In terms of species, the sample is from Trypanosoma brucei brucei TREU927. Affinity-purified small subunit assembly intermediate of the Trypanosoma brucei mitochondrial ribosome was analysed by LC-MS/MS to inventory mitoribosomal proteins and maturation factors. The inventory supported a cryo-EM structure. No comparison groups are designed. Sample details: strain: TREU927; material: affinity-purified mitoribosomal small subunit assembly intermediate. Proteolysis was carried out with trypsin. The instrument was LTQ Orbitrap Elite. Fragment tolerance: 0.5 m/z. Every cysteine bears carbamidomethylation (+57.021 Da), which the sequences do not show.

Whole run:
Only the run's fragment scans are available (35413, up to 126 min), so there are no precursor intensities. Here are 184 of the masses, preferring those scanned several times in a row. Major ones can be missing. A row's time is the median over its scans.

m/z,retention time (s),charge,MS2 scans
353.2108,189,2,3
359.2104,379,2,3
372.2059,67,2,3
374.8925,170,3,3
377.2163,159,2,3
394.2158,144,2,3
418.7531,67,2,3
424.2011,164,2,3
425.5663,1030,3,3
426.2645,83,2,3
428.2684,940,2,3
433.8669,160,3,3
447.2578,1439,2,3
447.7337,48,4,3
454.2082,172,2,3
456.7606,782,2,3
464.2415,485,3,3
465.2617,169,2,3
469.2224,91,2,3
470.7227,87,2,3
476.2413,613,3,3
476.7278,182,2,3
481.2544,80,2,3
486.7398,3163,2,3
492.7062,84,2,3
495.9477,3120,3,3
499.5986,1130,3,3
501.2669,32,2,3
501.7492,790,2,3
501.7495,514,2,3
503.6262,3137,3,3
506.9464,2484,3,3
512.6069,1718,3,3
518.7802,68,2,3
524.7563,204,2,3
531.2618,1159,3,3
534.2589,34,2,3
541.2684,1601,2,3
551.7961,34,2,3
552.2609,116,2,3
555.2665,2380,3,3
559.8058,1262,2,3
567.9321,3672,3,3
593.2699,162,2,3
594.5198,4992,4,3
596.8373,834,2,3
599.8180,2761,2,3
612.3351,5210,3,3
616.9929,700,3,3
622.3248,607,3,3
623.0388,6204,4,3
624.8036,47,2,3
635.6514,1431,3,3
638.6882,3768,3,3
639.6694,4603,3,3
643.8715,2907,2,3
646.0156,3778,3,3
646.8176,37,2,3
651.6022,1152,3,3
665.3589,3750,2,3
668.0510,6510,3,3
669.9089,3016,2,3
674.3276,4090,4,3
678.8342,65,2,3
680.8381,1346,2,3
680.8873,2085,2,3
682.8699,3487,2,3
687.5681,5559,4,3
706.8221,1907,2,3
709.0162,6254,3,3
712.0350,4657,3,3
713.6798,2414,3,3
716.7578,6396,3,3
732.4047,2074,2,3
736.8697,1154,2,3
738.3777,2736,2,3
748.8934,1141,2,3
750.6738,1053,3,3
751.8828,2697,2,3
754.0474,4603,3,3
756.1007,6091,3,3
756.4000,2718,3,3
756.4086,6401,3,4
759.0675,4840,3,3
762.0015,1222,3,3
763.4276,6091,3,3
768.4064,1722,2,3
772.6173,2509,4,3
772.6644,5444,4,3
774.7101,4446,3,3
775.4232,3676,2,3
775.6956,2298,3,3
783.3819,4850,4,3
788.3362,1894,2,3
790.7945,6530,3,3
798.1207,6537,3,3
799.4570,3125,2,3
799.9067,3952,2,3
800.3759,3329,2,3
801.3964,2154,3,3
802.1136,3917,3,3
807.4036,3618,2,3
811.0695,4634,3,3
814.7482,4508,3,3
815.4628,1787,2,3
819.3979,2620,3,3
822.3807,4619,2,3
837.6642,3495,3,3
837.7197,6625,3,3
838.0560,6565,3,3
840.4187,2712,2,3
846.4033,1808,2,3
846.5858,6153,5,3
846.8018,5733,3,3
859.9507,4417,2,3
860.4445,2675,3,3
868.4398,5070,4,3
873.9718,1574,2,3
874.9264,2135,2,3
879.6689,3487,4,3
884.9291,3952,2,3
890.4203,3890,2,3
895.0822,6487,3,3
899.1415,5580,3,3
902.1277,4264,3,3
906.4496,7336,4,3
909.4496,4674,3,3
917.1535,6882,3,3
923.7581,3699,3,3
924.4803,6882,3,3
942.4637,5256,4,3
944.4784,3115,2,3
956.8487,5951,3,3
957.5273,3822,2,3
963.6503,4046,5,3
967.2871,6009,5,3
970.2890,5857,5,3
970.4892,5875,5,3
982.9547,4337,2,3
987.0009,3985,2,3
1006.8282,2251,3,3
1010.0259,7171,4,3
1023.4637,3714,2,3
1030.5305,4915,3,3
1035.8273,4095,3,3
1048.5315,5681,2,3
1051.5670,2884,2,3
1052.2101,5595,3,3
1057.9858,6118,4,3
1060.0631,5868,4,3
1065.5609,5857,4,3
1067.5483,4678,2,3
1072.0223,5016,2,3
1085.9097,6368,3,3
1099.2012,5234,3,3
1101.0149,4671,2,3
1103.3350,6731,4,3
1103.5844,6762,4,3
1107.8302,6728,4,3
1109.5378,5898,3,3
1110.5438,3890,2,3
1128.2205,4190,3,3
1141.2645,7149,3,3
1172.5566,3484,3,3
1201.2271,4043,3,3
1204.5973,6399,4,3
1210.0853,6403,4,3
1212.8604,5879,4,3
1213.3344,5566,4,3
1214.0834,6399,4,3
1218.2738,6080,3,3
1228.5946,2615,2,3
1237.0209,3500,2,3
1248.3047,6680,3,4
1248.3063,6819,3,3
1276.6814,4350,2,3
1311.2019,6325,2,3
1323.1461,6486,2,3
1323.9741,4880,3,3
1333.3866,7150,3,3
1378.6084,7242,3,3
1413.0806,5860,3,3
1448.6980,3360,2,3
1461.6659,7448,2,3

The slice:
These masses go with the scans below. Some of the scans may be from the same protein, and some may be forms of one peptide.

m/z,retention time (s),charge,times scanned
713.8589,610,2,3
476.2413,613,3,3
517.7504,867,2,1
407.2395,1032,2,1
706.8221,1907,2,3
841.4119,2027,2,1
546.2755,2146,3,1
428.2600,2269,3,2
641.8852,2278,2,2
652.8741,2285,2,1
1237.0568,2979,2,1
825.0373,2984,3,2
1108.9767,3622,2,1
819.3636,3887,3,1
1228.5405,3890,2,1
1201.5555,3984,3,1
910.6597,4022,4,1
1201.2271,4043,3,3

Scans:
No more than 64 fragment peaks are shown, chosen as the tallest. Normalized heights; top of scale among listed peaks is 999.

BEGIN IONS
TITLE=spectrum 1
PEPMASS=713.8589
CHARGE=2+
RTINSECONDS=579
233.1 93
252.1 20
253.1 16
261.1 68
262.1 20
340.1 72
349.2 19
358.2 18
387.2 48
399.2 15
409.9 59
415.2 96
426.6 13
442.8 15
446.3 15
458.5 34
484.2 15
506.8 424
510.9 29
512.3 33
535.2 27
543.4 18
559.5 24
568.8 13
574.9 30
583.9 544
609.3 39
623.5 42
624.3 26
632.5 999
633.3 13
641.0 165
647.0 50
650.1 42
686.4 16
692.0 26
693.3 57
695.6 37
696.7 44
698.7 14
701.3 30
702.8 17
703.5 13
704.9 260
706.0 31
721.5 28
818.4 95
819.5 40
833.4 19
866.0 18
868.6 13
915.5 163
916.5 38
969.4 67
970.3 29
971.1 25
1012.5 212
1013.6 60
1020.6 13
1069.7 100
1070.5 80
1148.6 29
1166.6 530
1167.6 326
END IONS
Fragment ions: y3 399.2, y6 624.3, y8 818.4, y8++ 409.9, y9 915.5, y9++ 458.5, y10 1012.5, y10++ 506.8, y11 1069.7, y11++ 535.2, y12 1166.6, y12++ 583.9, y13++ 632.5, b2 261.1, b4 415.2, b5 512.3, b6 609.3, b13++ 641.0, y12-H2O 1148.6, b3-H2O 340.1, a2 233.1, a4 387.2, prec-H2O++ 704.9, y8 isotope 819.5, y9 isotope 916.5, y10 isotope 1013.6, y11 isotope 1070.5, y12 isotope 1167.6
First choice: YPPGPPPPPGAHDK
Assignment confidence: very strong

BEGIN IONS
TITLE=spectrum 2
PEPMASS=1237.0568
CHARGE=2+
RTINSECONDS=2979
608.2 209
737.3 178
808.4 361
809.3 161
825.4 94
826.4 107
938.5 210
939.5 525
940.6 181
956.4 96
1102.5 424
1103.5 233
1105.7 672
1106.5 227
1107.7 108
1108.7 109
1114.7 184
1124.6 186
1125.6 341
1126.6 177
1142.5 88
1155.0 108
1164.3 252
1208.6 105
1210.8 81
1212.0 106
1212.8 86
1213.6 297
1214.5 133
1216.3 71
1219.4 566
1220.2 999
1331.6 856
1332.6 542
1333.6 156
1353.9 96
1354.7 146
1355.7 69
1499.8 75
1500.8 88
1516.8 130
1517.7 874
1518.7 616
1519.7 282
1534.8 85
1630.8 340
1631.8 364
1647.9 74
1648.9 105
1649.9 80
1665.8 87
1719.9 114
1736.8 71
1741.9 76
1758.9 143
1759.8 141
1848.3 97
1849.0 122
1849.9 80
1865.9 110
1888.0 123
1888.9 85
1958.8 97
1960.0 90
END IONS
Fragment ions: y5 608.2, y6 737.3, y7 808.4, y8 939.5, y9 1102.5, y11 1331.6, y12 1517.7, y13 1630.8, y14 1758.9, y15 1888.0, y16 1958.8, b8 956.4, b9 1142.5, b12 1534.8, b13 1665.8, b14 1736.8, b15 1865.9, y10-NH3 1213.6, y12-H2O 1499.8, y14-NH3 1741.9, b7-H2O 825.4, b7-NH3 826.4, b8-H2O 938.5, b9-H2O 1124.6, b9-NH3 1125.6, b11-NH3 1354.7, b12-H2O 1516.8, b13-H2O 1647.9, b13-NH3 1648.9, b14-NH3 1719.9, a9 1114.7, b19++ or y19-H2O++ 1164.3, y7 isotope 809.3, y8 isotope 940.6, y9 isotope 1103.5, b9-NH3 isotope 1126.6, y10-NH3 isotope 1214.5, y11 isotope 1332.6, b11-NH3 isotope 1355.7, y12 isotope 1518.7, y13 isotope 1631.8, b13-NH3 isotope 1649.9, y14 isotope 1759.8, y15 isotope 1888.9, y16 isotope 1960.0
First choice: QKEEAEQLWTQYMAECSDVK
Assignment confidence: very strong

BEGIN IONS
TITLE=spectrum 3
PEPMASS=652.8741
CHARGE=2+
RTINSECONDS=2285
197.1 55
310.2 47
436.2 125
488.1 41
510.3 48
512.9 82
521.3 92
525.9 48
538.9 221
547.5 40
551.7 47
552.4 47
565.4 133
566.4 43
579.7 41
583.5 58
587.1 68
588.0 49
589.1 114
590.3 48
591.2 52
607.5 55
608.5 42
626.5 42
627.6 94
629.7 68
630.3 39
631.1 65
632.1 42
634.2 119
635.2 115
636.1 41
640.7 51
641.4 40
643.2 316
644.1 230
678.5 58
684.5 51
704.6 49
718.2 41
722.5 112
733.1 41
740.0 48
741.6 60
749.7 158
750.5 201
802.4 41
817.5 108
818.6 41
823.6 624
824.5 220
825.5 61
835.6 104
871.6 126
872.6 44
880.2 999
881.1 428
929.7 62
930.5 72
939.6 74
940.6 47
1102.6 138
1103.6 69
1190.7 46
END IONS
Fragment ions: y6 722.5, y7 835.6, y9++ 538.9, b5 583.5, b7 817.5, y5-H2O 607.5, b5-H2O 565.4
First choice: VELKLPDEVLK and a sodium ion in place of a proton (+21.982 Da), position not fixed by the fragments
Assignment confidence: weak

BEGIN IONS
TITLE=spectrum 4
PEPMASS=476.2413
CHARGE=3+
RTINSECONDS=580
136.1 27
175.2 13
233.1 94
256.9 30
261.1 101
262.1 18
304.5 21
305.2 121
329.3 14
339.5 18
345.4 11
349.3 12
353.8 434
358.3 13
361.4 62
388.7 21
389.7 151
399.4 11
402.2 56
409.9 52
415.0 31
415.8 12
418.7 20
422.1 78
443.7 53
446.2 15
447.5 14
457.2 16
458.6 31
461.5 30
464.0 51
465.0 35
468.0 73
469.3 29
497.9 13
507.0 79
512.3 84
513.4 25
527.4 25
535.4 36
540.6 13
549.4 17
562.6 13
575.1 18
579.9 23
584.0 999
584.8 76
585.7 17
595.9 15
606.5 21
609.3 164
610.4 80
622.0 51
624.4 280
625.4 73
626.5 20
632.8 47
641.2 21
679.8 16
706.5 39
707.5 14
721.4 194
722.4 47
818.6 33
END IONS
The same neutral mass as scan 1, in a different charge state and at about the same time. The peaks in common include scan 1's b6, y6, y8, y8++, y9++, y10++, y11++ and y12++.
Fragment ions: y5 527.4, y6 624.4, y7 721.4, y7++ 361.4, y8 818.6, y8++ 409.9, y9++ 458.6, y10++ 507.0, y11++ 535.4, y12++ 584.0, y12+++ 389.7, b2 261.1, b5 512.3, b6 609.3, b6++ 305.2, b7 706.5, b7++ 353.8, b8++ 402.2, a2 233.1, b5 isotope 513.4, b6 isotope 610.4, y6 isotope 625.4, b7 isotope 707.5, y7 isotope 722.4
First choice: YPPGPPPPPGAHDK
Assignment confidence: very strong

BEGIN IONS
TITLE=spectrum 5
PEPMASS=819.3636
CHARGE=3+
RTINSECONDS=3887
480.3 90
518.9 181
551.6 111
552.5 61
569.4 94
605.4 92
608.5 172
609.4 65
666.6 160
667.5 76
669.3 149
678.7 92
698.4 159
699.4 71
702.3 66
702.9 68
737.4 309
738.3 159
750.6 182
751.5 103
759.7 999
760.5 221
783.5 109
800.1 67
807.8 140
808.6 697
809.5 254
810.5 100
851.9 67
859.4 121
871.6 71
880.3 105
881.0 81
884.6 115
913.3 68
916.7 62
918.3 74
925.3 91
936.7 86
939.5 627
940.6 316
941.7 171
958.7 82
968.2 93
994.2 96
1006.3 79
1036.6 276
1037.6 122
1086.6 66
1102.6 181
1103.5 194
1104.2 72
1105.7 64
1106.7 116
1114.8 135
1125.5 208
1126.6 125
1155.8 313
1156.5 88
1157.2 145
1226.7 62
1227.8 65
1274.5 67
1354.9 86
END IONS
Compared with scan 2, this peptide measures about 17.03 Da lighter. The peaks in common include scan 2's y5, y6, y7 and y9. Moved by the same mass: scan 2's b9 to 1125.5.
Fragment ions: y5 608.5, y6 737.4, y7 808.6, y9 1102.6, y11++ 666.6, y14++ 880.3, b5 569.4, b6 698.4, b9 1125.5, b10 1226.7, b11 1354.9, b15++ 925.3, b19++ 1155.8, b4-H2O 480.3, b12-H2O++ or y12-H2O++ 750.6, y12++ or b12++ 759.7, y8 or b8 939.5, y5 isotope 609.4, b6 isotope 699.4, y6 isotope 738.3, b9 isotope 1126.6
First choice: [-17.0265]-QKEEAEQLWTQYMAECSDVK
Assignment confidence: very strong

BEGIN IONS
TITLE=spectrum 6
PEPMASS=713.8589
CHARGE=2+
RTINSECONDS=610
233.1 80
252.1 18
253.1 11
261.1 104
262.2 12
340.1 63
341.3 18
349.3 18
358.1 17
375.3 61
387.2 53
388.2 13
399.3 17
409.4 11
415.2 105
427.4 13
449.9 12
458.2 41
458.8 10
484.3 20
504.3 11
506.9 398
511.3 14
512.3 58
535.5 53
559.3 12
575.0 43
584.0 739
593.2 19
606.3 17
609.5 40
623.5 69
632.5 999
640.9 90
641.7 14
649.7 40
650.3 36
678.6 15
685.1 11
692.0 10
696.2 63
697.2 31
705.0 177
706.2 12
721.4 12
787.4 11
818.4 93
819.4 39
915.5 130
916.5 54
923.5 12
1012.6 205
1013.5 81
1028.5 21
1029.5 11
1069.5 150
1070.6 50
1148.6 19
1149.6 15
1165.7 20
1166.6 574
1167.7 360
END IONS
Same precursor as scan 1. Shared peaks include that scan's y9++, y10, y10++, y11, y11++, y12, y12++ and y13++.
Fragment ions: y3 399.3, y8 818.4, y9 915.5, y9++ 458.2, y10 1012.6, y10++ 506.9, y11 1069.5, y11++ 535.5, y12 1166.6, y12++ 584.0, y13++ 632.5, b2 261.1, b4 415.2, b5 512.3, b6 609.5, b11 1028.5, b12 1165.7, b13++ 640.9, y13-H2O++ 623.5, b3-H2O 340.1, a2 233.1, a4 387.2, prec-H2O++ 705.0, y8 isotope 819.4, y9 isotope 916.5, y10 isotope 1013.5, b11 isotope 1029.5, y11 isotope 1070.6, y12 isotope 1167.7
First choice: YPPGPPPPPGAHDK
Assignment confidence: very strong

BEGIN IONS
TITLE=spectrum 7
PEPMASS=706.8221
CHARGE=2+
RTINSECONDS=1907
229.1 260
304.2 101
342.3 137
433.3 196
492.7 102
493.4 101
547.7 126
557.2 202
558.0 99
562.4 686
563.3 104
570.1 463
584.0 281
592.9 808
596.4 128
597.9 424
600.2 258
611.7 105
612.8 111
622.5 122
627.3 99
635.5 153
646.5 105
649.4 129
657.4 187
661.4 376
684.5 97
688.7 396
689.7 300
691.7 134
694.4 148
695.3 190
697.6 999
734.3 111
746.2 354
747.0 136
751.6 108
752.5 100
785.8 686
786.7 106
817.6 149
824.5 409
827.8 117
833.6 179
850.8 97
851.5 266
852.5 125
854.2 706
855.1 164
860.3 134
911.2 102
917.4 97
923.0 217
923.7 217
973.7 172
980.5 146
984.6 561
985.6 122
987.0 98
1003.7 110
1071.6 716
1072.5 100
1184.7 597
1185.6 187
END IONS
Fragment ions: y2 304.2, y3 433.3, y4 562.4, y5 661.4, y6 824.5, y7 984.6, y8 1071.6, y9 1184.7, y9++ 592.9, y10++ 657.4, b2 229.1, b3 342.3, b7 851.5, b8 980.5, b7-H2O 833.6, prec-H2O++ 697.6, y4 isotope 563.3, b7 isotope 852.5, y7 isotope 985.6, y8 isotope 1072.5, y9 isotope 1185.6
First choice: VELSCYVEEER
Assignment confidence: very strong

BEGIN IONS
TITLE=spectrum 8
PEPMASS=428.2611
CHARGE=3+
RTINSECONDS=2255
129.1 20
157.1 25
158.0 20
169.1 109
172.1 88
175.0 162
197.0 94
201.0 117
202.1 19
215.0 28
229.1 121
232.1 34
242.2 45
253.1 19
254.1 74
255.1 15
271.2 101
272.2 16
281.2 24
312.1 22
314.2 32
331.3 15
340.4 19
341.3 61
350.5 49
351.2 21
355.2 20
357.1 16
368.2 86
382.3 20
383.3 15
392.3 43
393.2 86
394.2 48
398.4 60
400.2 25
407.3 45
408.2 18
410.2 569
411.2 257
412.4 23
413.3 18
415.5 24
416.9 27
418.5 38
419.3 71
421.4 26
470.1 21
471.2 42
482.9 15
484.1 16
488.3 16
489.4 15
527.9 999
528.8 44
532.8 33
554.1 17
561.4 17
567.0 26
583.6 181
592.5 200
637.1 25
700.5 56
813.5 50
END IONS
Fragment ions: y6 700.5, y7 813.5, y7++ 407.3, y9++ 527.9, y10++ 592.5, b2 229.1, a2 201.0, b5 or y10-H2O++ 583.6
First choice: VELKLPDEVLK
Assignment confidence: strong

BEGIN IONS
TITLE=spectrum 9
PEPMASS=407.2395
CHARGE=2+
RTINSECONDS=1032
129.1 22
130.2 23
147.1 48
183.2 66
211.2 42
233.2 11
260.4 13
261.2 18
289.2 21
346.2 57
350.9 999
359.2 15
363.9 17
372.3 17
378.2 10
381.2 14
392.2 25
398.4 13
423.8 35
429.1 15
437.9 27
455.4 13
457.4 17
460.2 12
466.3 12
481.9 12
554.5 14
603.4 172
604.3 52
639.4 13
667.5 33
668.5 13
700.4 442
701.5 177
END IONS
Fragment ions: y1 147.1, y5 603.4, y6 700.4, y6++ 350.9, b2 211.2, b6 667.5, y1-H2O 129.1, y1-NH3 130.2, a2 183.2, y5 isotope 604.3, b6 isotope 668.5, y6 isotope 701.5
First choice: LPDEVLK
Assignment confidence: strong

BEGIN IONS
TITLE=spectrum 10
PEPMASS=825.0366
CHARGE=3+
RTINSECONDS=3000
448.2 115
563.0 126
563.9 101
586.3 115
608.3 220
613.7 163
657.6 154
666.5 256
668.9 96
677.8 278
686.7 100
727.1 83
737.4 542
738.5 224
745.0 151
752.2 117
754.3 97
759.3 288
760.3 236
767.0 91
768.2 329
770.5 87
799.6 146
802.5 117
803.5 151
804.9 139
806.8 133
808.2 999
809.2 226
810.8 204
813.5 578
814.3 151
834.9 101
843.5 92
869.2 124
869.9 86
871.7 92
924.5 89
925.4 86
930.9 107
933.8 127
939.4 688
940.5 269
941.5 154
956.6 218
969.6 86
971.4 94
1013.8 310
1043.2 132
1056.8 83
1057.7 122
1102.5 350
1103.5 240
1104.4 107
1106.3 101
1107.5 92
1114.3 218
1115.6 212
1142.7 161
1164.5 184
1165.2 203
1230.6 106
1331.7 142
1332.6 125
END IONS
Same neutral mass as scan 2, at another charge and at about the same time. Shared peaks include scan 2's b8, b9, y5, y6, y7, y8, y9 and y11.
Fragment ions: y4 448.2, y5 608.3, y6 737.4, y7 808.2, y8 939.4, y9 1102.5, y10 1230.6, y11 1331.7, y11++ 666.5, b5 586.3, b7 843.5, b8 956.6, b9 1142.7, b11++ 686.7, b12++ 768.2, b14++ 869.2, b15++ 933.8, b16++ 1013.8, y6 isotope 738.5, y7 isotope 809.2, y8 isotope 940.5, y9 isotope 1103.5, y11 isotope 1332.6
First choice: QKEEAEQLWTQYMAECSDVK
Assignment confidence: very strong

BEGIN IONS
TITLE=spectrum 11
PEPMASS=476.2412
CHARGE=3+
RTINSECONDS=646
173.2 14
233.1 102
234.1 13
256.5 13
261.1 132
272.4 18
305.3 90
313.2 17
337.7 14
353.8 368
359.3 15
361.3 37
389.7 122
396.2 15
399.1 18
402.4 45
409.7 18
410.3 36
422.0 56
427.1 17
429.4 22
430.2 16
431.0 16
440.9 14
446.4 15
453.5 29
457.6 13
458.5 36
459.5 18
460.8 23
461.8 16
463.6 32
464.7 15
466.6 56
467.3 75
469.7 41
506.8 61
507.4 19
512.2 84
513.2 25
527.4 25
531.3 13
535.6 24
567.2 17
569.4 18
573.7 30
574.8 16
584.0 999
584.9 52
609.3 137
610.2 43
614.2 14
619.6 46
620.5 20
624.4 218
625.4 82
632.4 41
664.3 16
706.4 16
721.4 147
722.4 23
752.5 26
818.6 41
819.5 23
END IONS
The same precursor as scan 4. Recurring here: that scan's y6, y7, y7++, y8, y9++, y10++, y12++ and y12+++.
Fragment ions: y5 527.4, y6 624.4, y7 721.4, y7++ 361.3, y8 818.6, y9++ 458.5, y10++ 506.8, y12++ 584.0, y12+++ 389.7, b2 261.1, b5 512.2, b6 609.3, b6++ 305.3, b7++ 353.8, b8++ 402.4, a2 233.1, b5 isotope 513.2, b6 isotope 610.2, y6 isotope 625.4, y7 isotope 722.4, y8 isotope 819.5
First choice: YPPGPPPPPGAHDK
Assignment confidence: very strong

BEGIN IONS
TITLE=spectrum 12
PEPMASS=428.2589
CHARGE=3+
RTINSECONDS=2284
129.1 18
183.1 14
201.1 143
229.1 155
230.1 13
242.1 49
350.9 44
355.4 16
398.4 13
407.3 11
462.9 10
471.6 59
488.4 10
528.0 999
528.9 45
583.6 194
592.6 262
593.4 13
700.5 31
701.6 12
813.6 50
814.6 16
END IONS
Same precursor as scan 8 and at about the same time. Recurring here: scan 8's b2, y6, y7, y9++ and y10++.
Fragment ions: y4 488.4, y6 700.5, y6++ 350.9, y7 813.6, y8++ 471.6, y9++ 528.0, y10++ 592.6, b2 229.1, y2-H2O 242.1, a2 201.1, b5 or y10-H2O++ 583.6, y6 isotope 701.6, y7 isotope 814.6
First choice: VELKLPDEVLK
Assignment confidence: very strong

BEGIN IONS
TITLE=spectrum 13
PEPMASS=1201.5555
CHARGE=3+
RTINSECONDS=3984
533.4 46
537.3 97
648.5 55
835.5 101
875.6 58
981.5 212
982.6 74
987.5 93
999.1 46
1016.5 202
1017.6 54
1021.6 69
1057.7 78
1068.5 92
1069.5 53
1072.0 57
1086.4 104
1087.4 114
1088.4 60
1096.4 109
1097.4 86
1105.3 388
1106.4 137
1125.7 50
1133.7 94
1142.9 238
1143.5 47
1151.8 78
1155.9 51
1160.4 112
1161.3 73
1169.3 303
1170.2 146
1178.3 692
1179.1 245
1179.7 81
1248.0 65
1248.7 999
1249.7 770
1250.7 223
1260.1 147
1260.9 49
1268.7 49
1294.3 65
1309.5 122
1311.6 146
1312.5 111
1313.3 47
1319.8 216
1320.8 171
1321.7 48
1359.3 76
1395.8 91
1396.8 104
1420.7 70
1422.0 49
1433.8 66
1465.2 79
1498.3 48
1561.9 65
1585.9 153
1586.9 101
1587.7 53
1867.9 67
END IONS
Fragment ions: y5 533.4, y6 648.5, y9 981.5, y11 1151.8, y12 1248.7, y13 1319.8, y15 1561.9, y24++ 1294.3, b9 1016.5, b18++ 1021.6, b19++ 1086.4, b20++ 1142.9, b21++ 1178.3, b24++ 1311.6, b26++ 1420.7, b10-NH3 1096.4, b21-H2O++ 1169.3, b20-H2O++ or y11-H2O 1133.7, y9 isotope 982.6, b9 isotope 1017.6, b10-NH3 isotope 1097.4, y12 isotope 1249.7, y13 isotope 1320.8
First choice: AYHQWSTAAPSAYDYTEVELAPGIFAN[+0.9840]DAISDK
Assignment confidence: strong

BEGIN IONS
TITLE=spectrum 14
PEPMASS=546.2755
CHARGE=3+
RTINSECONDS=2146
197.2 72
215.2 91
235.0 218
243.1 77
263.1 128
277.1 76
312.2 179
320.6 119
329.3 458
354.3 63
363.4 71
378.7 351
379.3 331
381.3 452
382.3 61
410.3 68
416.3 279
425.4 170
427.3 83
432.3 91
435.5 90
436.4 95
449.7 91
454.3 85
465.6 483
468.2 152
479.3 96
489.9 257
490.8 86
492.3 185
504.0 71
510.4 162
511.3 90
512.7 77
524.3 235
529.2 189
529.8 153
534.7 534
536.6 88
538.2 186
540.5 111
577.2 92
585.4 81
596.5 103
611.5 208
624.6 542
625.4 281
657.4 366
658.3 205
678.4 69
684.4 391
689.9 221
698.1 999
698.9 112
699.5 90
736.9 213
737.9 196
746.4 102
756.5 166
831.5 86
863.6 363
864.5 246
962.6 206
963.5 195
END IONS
Fragment ions: y3 381.3, y4 510.4, y5 657.4, y5++ 329.3, y6 756.5, y6++ 378.7, y7++ 436.4, y10++ 624.6, y11++ 698.1, y11+++ 465.6, b2 243.1, y3-H2O 363.4, y4-H2O 492.3, a2 215.2, prec-H2O+++ 540.5, y3 isotope 382.3, y5 isotope 658.3
First choice: ELFGRYDVFEPHK
Assignment confidence: very strong

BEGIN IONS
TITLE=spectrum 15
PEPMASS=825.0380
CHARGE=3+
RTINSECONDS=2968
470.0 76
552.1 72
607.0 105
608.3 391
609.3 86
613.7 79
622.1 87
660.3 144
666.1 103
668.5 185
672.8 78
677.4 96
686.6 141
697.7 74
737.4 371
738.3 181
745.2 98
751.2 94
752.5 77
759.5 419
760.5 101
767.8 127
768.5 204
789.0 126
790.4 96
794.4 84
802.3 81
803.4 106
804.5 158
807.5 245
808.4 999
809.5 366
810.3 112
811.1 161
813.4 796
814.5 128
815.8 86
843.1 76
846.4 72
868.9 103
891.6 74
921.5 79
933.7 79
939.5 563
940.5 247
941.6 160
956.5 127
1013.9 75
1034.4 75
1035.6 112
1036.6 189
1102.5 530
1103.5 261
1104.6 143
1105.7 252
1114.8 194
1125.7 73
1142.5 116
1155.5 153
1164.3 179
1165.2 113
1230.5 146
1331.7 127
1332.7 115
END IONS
The same precursor as scan 10. Recurring here: scan 10's b15++, y5, y6, y7, y8, y9, y10 and y11.
Fragment ions: y5 608.3, y6 737.4, y7 808.4, y8 939.5, y9 1102.5, y10 1230.5, y11 1331.7, y12++ 759.5, y13++ 815.8, b8 956.5, b9 1142.5, b11++ 686.6, b12++ 767.8, b14++ 868.9, b15++ 933.7, b18++ 1114.8, y7-H2O 790.4, y8-H2O 921.5, y10-H2O++ 607.0, b9-NH3 1125.7, b11-H2O++ 677.4, b18-H2O++ 1105.7, b19++ or y19-H2O++ 1164.3, y5 isotope 609.3, y6 isotope 738.3, y7 isotope 809.5, y8 isotope 940.5, y9 isotope 1103.5, y11 isotope 1332.7
First choice: QKEEAEQLWTQYMAECSDVK
Assignment confidence: very strong

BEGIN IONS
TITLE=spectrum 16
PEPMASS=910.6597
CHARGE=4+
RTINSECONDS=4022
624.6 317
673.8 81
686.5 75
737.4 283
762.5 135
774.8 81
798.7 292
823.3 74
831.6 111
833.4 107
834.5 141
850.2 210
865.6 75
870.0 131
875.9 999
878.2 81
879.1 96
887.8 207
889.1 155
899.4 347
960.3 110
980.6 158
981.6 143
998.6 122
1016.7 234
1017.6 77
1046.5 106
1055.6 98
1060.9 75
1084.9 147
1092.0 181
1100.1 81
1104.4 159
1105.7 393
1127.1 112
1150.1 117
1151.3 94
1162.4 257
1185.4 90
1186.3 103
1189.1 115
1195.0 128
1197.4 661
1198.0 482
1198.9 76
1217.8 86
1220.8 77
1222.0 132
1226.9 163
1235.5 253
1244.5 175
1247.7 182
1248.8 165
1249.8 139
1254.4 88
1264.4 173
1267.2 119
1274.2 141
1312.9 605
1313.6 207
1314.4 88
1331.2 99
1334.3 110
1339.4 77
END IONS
Fragment ions: y7 762.5, y8 833.4, y9 980.6, y12 1247.7, y12++ 624.6, y21++ 1185.4, y22++ 1220.8, y23++ 1264.4, y24++ 1312.9, b5 686.5, b9 1016.7, b15++ 875.9, b21++ 1197.4, b23++ 1274.2, y25-H2O++ 1339.4, b9-H2O 998.6, b9 isotope 1017.6, y12 isotope 1248.8
First choice: AYHQWSTAAPSAYDYTEVELAPGIFANDAISDK plus a calcium ion in place of two protons (+37.947 Da), site not determined
Assignment confidence: weak

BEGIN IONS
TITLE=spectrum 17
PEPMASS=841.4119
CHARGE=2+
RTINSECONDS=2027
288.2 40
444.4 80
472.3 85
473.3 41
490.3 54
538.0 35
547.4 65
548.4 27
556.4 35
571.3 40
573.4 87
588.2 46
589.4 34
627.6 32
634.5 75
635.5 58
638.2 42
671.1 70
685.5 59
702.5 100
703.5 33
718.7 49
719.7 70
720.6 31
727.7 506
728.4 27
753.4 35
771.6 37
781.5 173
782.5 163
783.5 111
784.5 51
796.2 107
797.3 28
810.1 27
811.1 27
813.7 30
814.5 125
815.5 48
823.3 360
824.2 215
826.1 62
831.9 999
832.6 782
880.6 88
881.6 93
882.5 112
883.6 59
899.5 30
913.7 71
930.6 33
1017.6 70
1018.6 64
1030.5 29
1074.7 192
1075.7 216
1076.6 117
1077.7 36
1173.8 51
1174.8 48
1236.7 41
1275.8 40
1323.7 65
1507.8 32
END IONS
Compared with scan 7, the neutral mass is about 269.18 Da heavier. Shifted by that mass, divided by the ion's charge: scan 7's y2 to 573.4 (y4 here), y3 to 702.5 (y5 here), y5 to 930.6 (y7 here), y9++ to 727.7 (y11++ here).
Fragment ions: y2 288.2, y3 444.4, y4 573.4, y5 702.5, y7 930.6, y8++ 547.4, y10++ 671.1, y11++ 727.7, b12 1507.8, y4-NH3 556.4, y5-NH3 685.5, y6-NH3 814.5, y8-H2O 1075.7, y9-NH3 1236.7, y10-NH3 1323.7, b5-H2O 571.3, prec-H2O++ 832.6, y5 isotope 703.5, y6-NH3 isotope 815.5, y8-H2O isotope 1076.6
First choice: VELSCYVEEERLR
Assignment confidence: very strong

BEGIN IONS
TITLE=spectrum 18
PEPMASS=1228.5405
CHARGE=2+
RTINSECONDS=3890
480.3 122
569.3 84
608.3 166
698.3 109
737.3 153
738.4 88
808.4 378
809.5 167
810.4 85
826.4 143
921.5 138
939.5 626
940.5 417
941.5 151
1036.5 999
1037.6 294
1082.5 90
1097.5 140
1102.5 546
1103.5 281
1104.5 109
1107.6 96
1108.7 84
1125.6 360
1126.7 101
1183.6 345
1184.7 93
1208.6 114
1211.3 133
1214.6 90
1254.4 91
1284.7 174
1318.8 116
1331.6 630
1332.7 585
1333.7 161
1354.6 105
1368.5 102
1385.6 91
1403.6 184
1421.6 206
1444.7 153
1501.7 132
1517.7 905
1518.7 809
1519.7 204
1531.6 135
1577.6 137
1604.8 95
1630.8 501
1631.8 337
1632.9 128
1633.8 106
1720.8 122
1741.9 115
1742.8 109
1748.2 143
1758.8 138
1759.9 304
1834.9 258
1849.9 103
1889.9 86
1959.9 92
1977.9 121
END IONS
The same neutral mass as scan 5, at another charge and at about the same time. Recurring here: scan 5's b5, b6, b9, b11, y5, y6, y7 and y9.
Fragment ions: y5 608.3, y6 737.3, y7 808.4, y9 1102.5, y11 1331.6, y12 1517.7, y13 1630.8, y14 1758.8, b5 569.3, b6 698.3, b7 826.4, b9 1125.6, b11 1354.6, y14-NH3 1741.9, b4-H2O 480.3, b9-H2O 1107.6, b10-H2O 1208.6, b8-H2O or y8-H2O 921.5, b8 or y8 939.5, y6 isotope 738.4, y9 isotope 1103.5, b9-H2O isotope 1108.7, b9 isotope 1126.7, y11 isotope 1332.7, y12 isotope 1518.7, y13 isotope 1631.8, y14-NH3 isotope 1742.8
First choice: [-17.0265]-QKEEAEQLWTQYMAECSDVK
Assignment confidence: very strong

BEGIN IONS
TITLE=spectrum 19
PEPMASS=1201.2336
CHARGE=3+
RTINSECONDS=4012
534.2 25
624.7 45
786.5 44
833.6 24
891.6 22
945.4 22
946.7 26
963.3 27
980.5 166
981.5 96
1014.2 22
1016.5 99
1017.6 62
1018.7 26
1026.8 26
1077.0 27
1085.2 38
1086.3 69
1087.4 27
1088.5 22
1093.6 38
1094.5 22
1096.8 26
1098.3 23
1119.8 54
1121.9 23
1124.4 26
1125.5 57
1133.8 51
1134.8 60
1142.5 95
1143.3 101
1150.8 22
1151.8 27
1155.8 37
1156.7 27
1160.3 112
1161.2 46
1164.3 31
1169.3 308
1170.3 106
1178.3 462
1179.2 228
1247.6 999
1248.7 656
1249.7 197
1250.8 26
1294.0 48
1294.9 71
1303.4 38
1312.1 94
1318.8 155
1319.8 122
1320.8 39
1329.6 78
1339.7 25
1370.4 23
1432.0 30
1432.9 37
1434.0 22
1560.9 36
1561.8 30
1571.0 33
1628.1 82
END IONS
Relative to scan 13, this peptide measures about 0.97 Da lighter. Shared peaks include that scan's b9, b19++, b20++, b21++ and b24++.
Fragment ions: y8 833.6, y9 980.5, y10 1093.6, y11 1150.8, y12 1247.6, y13 1318.8, y14 1432.0, y15 1560.9, b8 945.4, b9 1016.5, b19++ 1086.3, b20++ 1142.5, b21++ 1178.3, b24++ 1312.1, b29++ 1571.0, b21-H2O++ 1169.3, y9 isotope 981.5, b9 isotope 1017.6, y10 isotope 1094.5, y12 isotope 1248.7, y13 isotope 1319.8, y15 isotope 1561.8
First choice: AYHQWSTAAPSAYDYTEVELAPGIFANDAISDK
Assignment confidence: strong

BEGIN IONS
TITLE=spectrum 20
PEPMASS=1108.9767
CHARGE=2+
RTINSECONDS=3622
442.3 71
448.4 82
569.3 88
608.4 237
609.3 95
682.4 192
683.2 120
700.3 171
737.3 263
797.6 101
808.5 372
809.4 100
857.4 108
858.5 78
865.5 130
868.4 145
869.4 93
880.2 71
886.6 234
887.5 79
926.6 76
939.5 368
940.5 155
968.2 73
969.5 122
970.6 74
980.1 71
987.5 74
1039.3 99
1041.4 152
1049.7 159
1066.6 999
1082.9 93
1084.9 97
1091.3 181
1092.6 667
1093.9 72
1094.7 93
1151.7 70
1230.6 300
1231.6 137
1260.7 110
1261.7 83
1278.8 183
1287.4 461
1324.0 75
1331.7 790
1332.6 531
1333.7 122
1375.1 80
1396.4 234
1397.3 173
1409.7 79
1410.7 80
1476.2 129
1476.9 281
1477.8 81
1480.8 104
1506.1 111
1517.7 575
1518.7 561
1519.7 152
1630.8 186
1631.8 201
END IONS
Relative to scan 10, this peptide measures about 256.15 Da lighter. The peaks in common include that scan's y4, y5, y6, y7, y8, y10 and y11. Shifted by that mass: that scan's b8 to 700.3 (b6 here), b9 to 886.6 (b7 here).
Fragment ions: y4 448.4, y5 608.4, y6 737.3, y7 808.5, y8 939.5, y10 1230.6, y11 1331.7, y12 1517.7, y13 1630.8, y14++ 880.2, y16++ 980.1, b6 700.3, b7 886.6, b8 987.5, b10 1278.8, b11 1409.7, b12 1480.8, b4-NH3 442.3, b5-H2O 569.3, b6-H2O 682.4, b7-H2O 868.4, b8-H2O 969.5, b10-H2O 1260.7, y5 isotope 609.3, y7 isotope 809.4, b7 isotope 887.5, y8 isotope 940.5, y10 isotope 1231.6, b10-H2O isotope 1261.7, y11 isotope 1332.6, b11 isotope 1410.7, y12 isotope 1518.7, y13 isotope 1631.8
First choice: EEAEQLWTQYMAECSDVK
Assignment confidence: very strong

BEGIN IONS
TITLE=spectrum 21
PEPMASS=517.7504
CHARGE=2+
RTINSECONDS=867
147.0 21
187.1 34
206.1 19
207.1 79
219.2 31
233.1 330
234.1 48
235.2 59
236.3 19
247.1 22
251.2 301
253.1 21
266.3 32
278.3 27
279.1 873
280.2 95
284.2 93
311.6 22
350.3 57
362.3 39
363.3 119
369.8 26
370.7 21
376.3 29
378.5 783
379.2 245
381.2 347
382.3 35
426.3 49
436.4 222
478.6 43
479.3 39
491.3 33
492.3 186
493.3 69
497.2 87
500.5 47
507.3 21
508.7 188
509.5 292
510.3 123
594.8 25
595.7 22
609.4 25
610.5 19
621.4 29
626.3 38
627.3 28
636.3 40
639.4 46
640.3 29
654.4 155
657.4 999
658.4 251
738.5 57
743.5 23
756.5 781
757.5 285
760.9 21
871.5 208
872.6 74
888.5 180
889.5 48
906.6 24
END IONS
Against scan 14, the neutral mass is about 602.32 Da lighter. Shared peaks include scan 14's y3, y4, y5, y6 and y7++.
Fragment ions: y2 284.2, y3 381.2, y4 510.3, y5 657.4, y6 756.5, y7 871.5, y7++ 436.4, b2 279.1, b5 654.4, b7 888.5, y2-H2O 266.3, y3-H2O 363.3, y4-H2O 492.3, y5-H2O 639.4, y6-H2O 738.5, b4-H2O 507.3, b5-H2O 636.3, a2 251.2, a3 350.3, a5 626.3, prec-H2O++ 508.7, y3 isotope 382.3, y5 isotope 658.4, y6 isotope 757.5, y7 isotope 872.6, b7 isotope 889.5
First choice: YDVFEPHK
Assignment confidence: very strong

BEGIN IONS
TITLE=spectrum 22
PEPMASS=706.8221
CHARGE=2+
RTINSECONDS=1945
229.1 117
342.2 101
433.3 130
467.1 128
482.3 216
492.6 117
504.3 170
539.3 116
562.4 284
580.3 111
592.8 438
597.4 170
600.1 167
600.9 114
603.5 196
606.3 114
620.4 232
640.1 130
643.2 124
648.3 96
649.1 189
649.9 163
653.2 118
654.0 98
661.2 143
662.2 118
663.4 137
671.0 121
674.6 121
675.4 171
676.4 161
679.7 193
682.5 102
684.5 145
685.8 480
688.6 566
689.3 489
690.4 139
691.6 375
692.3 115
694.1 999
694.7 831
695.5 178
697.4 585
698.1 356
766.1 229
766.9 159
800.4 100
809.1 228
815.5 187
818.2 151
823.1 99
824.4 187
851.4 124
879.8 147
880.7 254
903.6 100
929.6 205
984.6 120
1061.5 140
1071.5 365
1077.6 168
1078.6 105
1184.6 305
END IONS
The same precursor as scan 7. Shared peaks include scan 7's y3, y4, y5, y6, y7, y8, y9 and y9++.
Fragment ions: y3 433.3, y4 562.4, y5 661.2, y6 824.4, y7 984.6, y8 1071.5, y9 1184.6, y9++ 592.8, b2 229.1, b3 342.2, b7 851.4, prec-H2O++ 697.4
First choice: VELSCYVEEER
Assignment confidence: very strong

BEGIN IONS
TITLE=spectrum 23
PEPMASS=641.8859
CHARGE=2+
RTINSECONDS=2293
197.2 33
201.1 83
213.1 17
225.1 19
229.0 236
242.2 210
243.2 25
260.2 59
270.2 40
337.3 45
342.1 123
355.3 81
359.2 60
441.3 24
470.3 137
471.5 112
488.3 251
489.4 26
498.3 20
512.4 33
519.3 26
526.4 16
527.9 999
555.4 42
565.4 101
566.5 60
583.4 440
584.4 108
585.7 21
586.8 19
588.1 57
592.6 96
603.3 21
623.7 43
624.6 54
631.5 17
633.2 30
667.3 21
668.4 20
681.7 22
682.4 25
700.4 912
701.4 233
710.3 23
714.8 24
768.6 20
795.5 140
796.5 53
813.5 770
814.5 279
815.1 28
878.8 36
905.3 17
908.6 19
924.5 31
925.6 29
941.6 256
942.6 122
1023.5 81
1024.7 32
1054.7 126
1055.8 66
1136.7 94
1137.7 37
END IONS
The same neutral mass as scan 12, in a different charge state and at about the same time. Recurring here: scan 12's b2, y4, y6, y7, y9++ and y10++.
Fragment ions: y2 260.2, y3 359.2, y4 488.3, y5 603.3, y6 700.4, y7 813.5, y8 941.6, y9 1054.7, y9++ 527.9, y10++ 592.6, b2 229.0, b3 342.1, b4 470.3, b5 583.4, b7 795.5, b8 924.5, b9 1023.5, b10 1136.7, y2-H2O 242.2, y6-H2O 682.4, b5-H2O 565.4, a2 201.1, a5 555.4, y4 isotope 489.4, b5 isotope 584.4, y6 isotope 701.4, y7 isotope 814.5, y8 isotope 942.6, b9 isotope 1024.7, y9 isotope 1055.8, b10 isotope 1137.7
First choice: VELKLPDEVLK
Assignment confidence: very strong

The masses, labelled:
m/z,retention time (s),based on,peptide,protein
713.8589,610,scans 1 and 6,YPPGPPPPPGAHDK,Large ribosomal subunit protein uL29m (Q38EM7)
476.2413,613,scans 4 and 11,YPPGPPPPPGAHDK,Large ribosomal subunit protein uL29m (Q38EM7)
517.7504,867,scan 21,YDVFEPHK,Large ribosomal subunit protein uL29m (Q38EM7)
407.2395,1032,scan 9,LPDEVLK,Large ribosomal subunit protein uL29m (Q38EM7)
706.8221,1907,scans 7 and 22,VELSCYVEEER,Large ribosomal subunit protein uL29m (Q38EM7)
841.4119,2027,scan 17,VELSCYVEEERLR,Large ribosomal subunit protein uL29m (Q38EM7)
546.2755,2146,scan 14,ELFGRYDVFEPHK,Large ribosomal subunit protein uL29m (Q38EM7)
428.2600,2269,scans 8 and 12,VELKLPDEVLK,Large ribosomal subunit protein uL29m (Q38EM7)
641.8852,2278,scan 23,VELKLPDEVLK,Large ribosomal subunit protein uL29m (Q38EM7)
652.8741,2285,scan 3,"VELKLPDEVLK plus a sodium ion in place of a proton (+21.982 Da), site not determined (only a guess)","Large ribosomal subunit protein uL29m (Q38EM7), if the peptide is right"
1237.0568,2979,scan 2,QKEEAEQLWTQYMAECSDVK,Large ribosomal subunit protein uL29m (Q38EM7)
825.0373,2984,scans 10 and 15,QKEEAEQLWTQYMAECSDVK,Large ribosomal subunit protein uL29m (Q38EM7)
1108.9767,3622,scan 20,EEAEQLWTQYMAECSDVK,Large ribosomal subunit protein uL29m (Q38EM7)
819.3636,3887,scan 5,[-17.0265]-QKEEAEQLWTQYMAECSDVK,Large ribosomal subunit protein uL29m (Q38EM7)
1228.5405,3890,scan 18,[-17.0265]-QKEEAEQLWTQYMAECSDVK,Large ribosomal subunit protein uL29m (Q38EM7)
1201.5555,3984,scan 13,AYHQWSTAAPSAYDYTEVELAPGIFAN[+0.9840]DAISDK,Large ribosomal subunit protein uL29m (Q38EM7)
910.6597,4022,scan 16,"AYHQWSTAAPSAYDYTEVELAPGIFANDAISDK, carrying a calcium ion in place of two protons (+37.947 Da) at an undetermined site (only a guess)","Large ribosomal subunit protein uL29m (Q38EM7), if the peptide is right"
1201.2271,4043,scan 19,AYHQWSTAAPSAYDYTEVELAPGIFANDAISDK,Large ribosomal subunit protein uL29m (Q38EM7)

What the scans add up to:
- Scans 1, 2, 4, 5, 6, 7, 8, 9, 10, 11, 12, 13, 14, 15, 17, 18, 19, 20, 21, 22 and 23: 10 peptides of Large ribosomal subunit protein uL29m (Tb09.160.5240, Q38EM7). These scans cover residues 124-137, 143-168 and 173-236 of its 471 residues. Scans 3 and 16 may belong here too.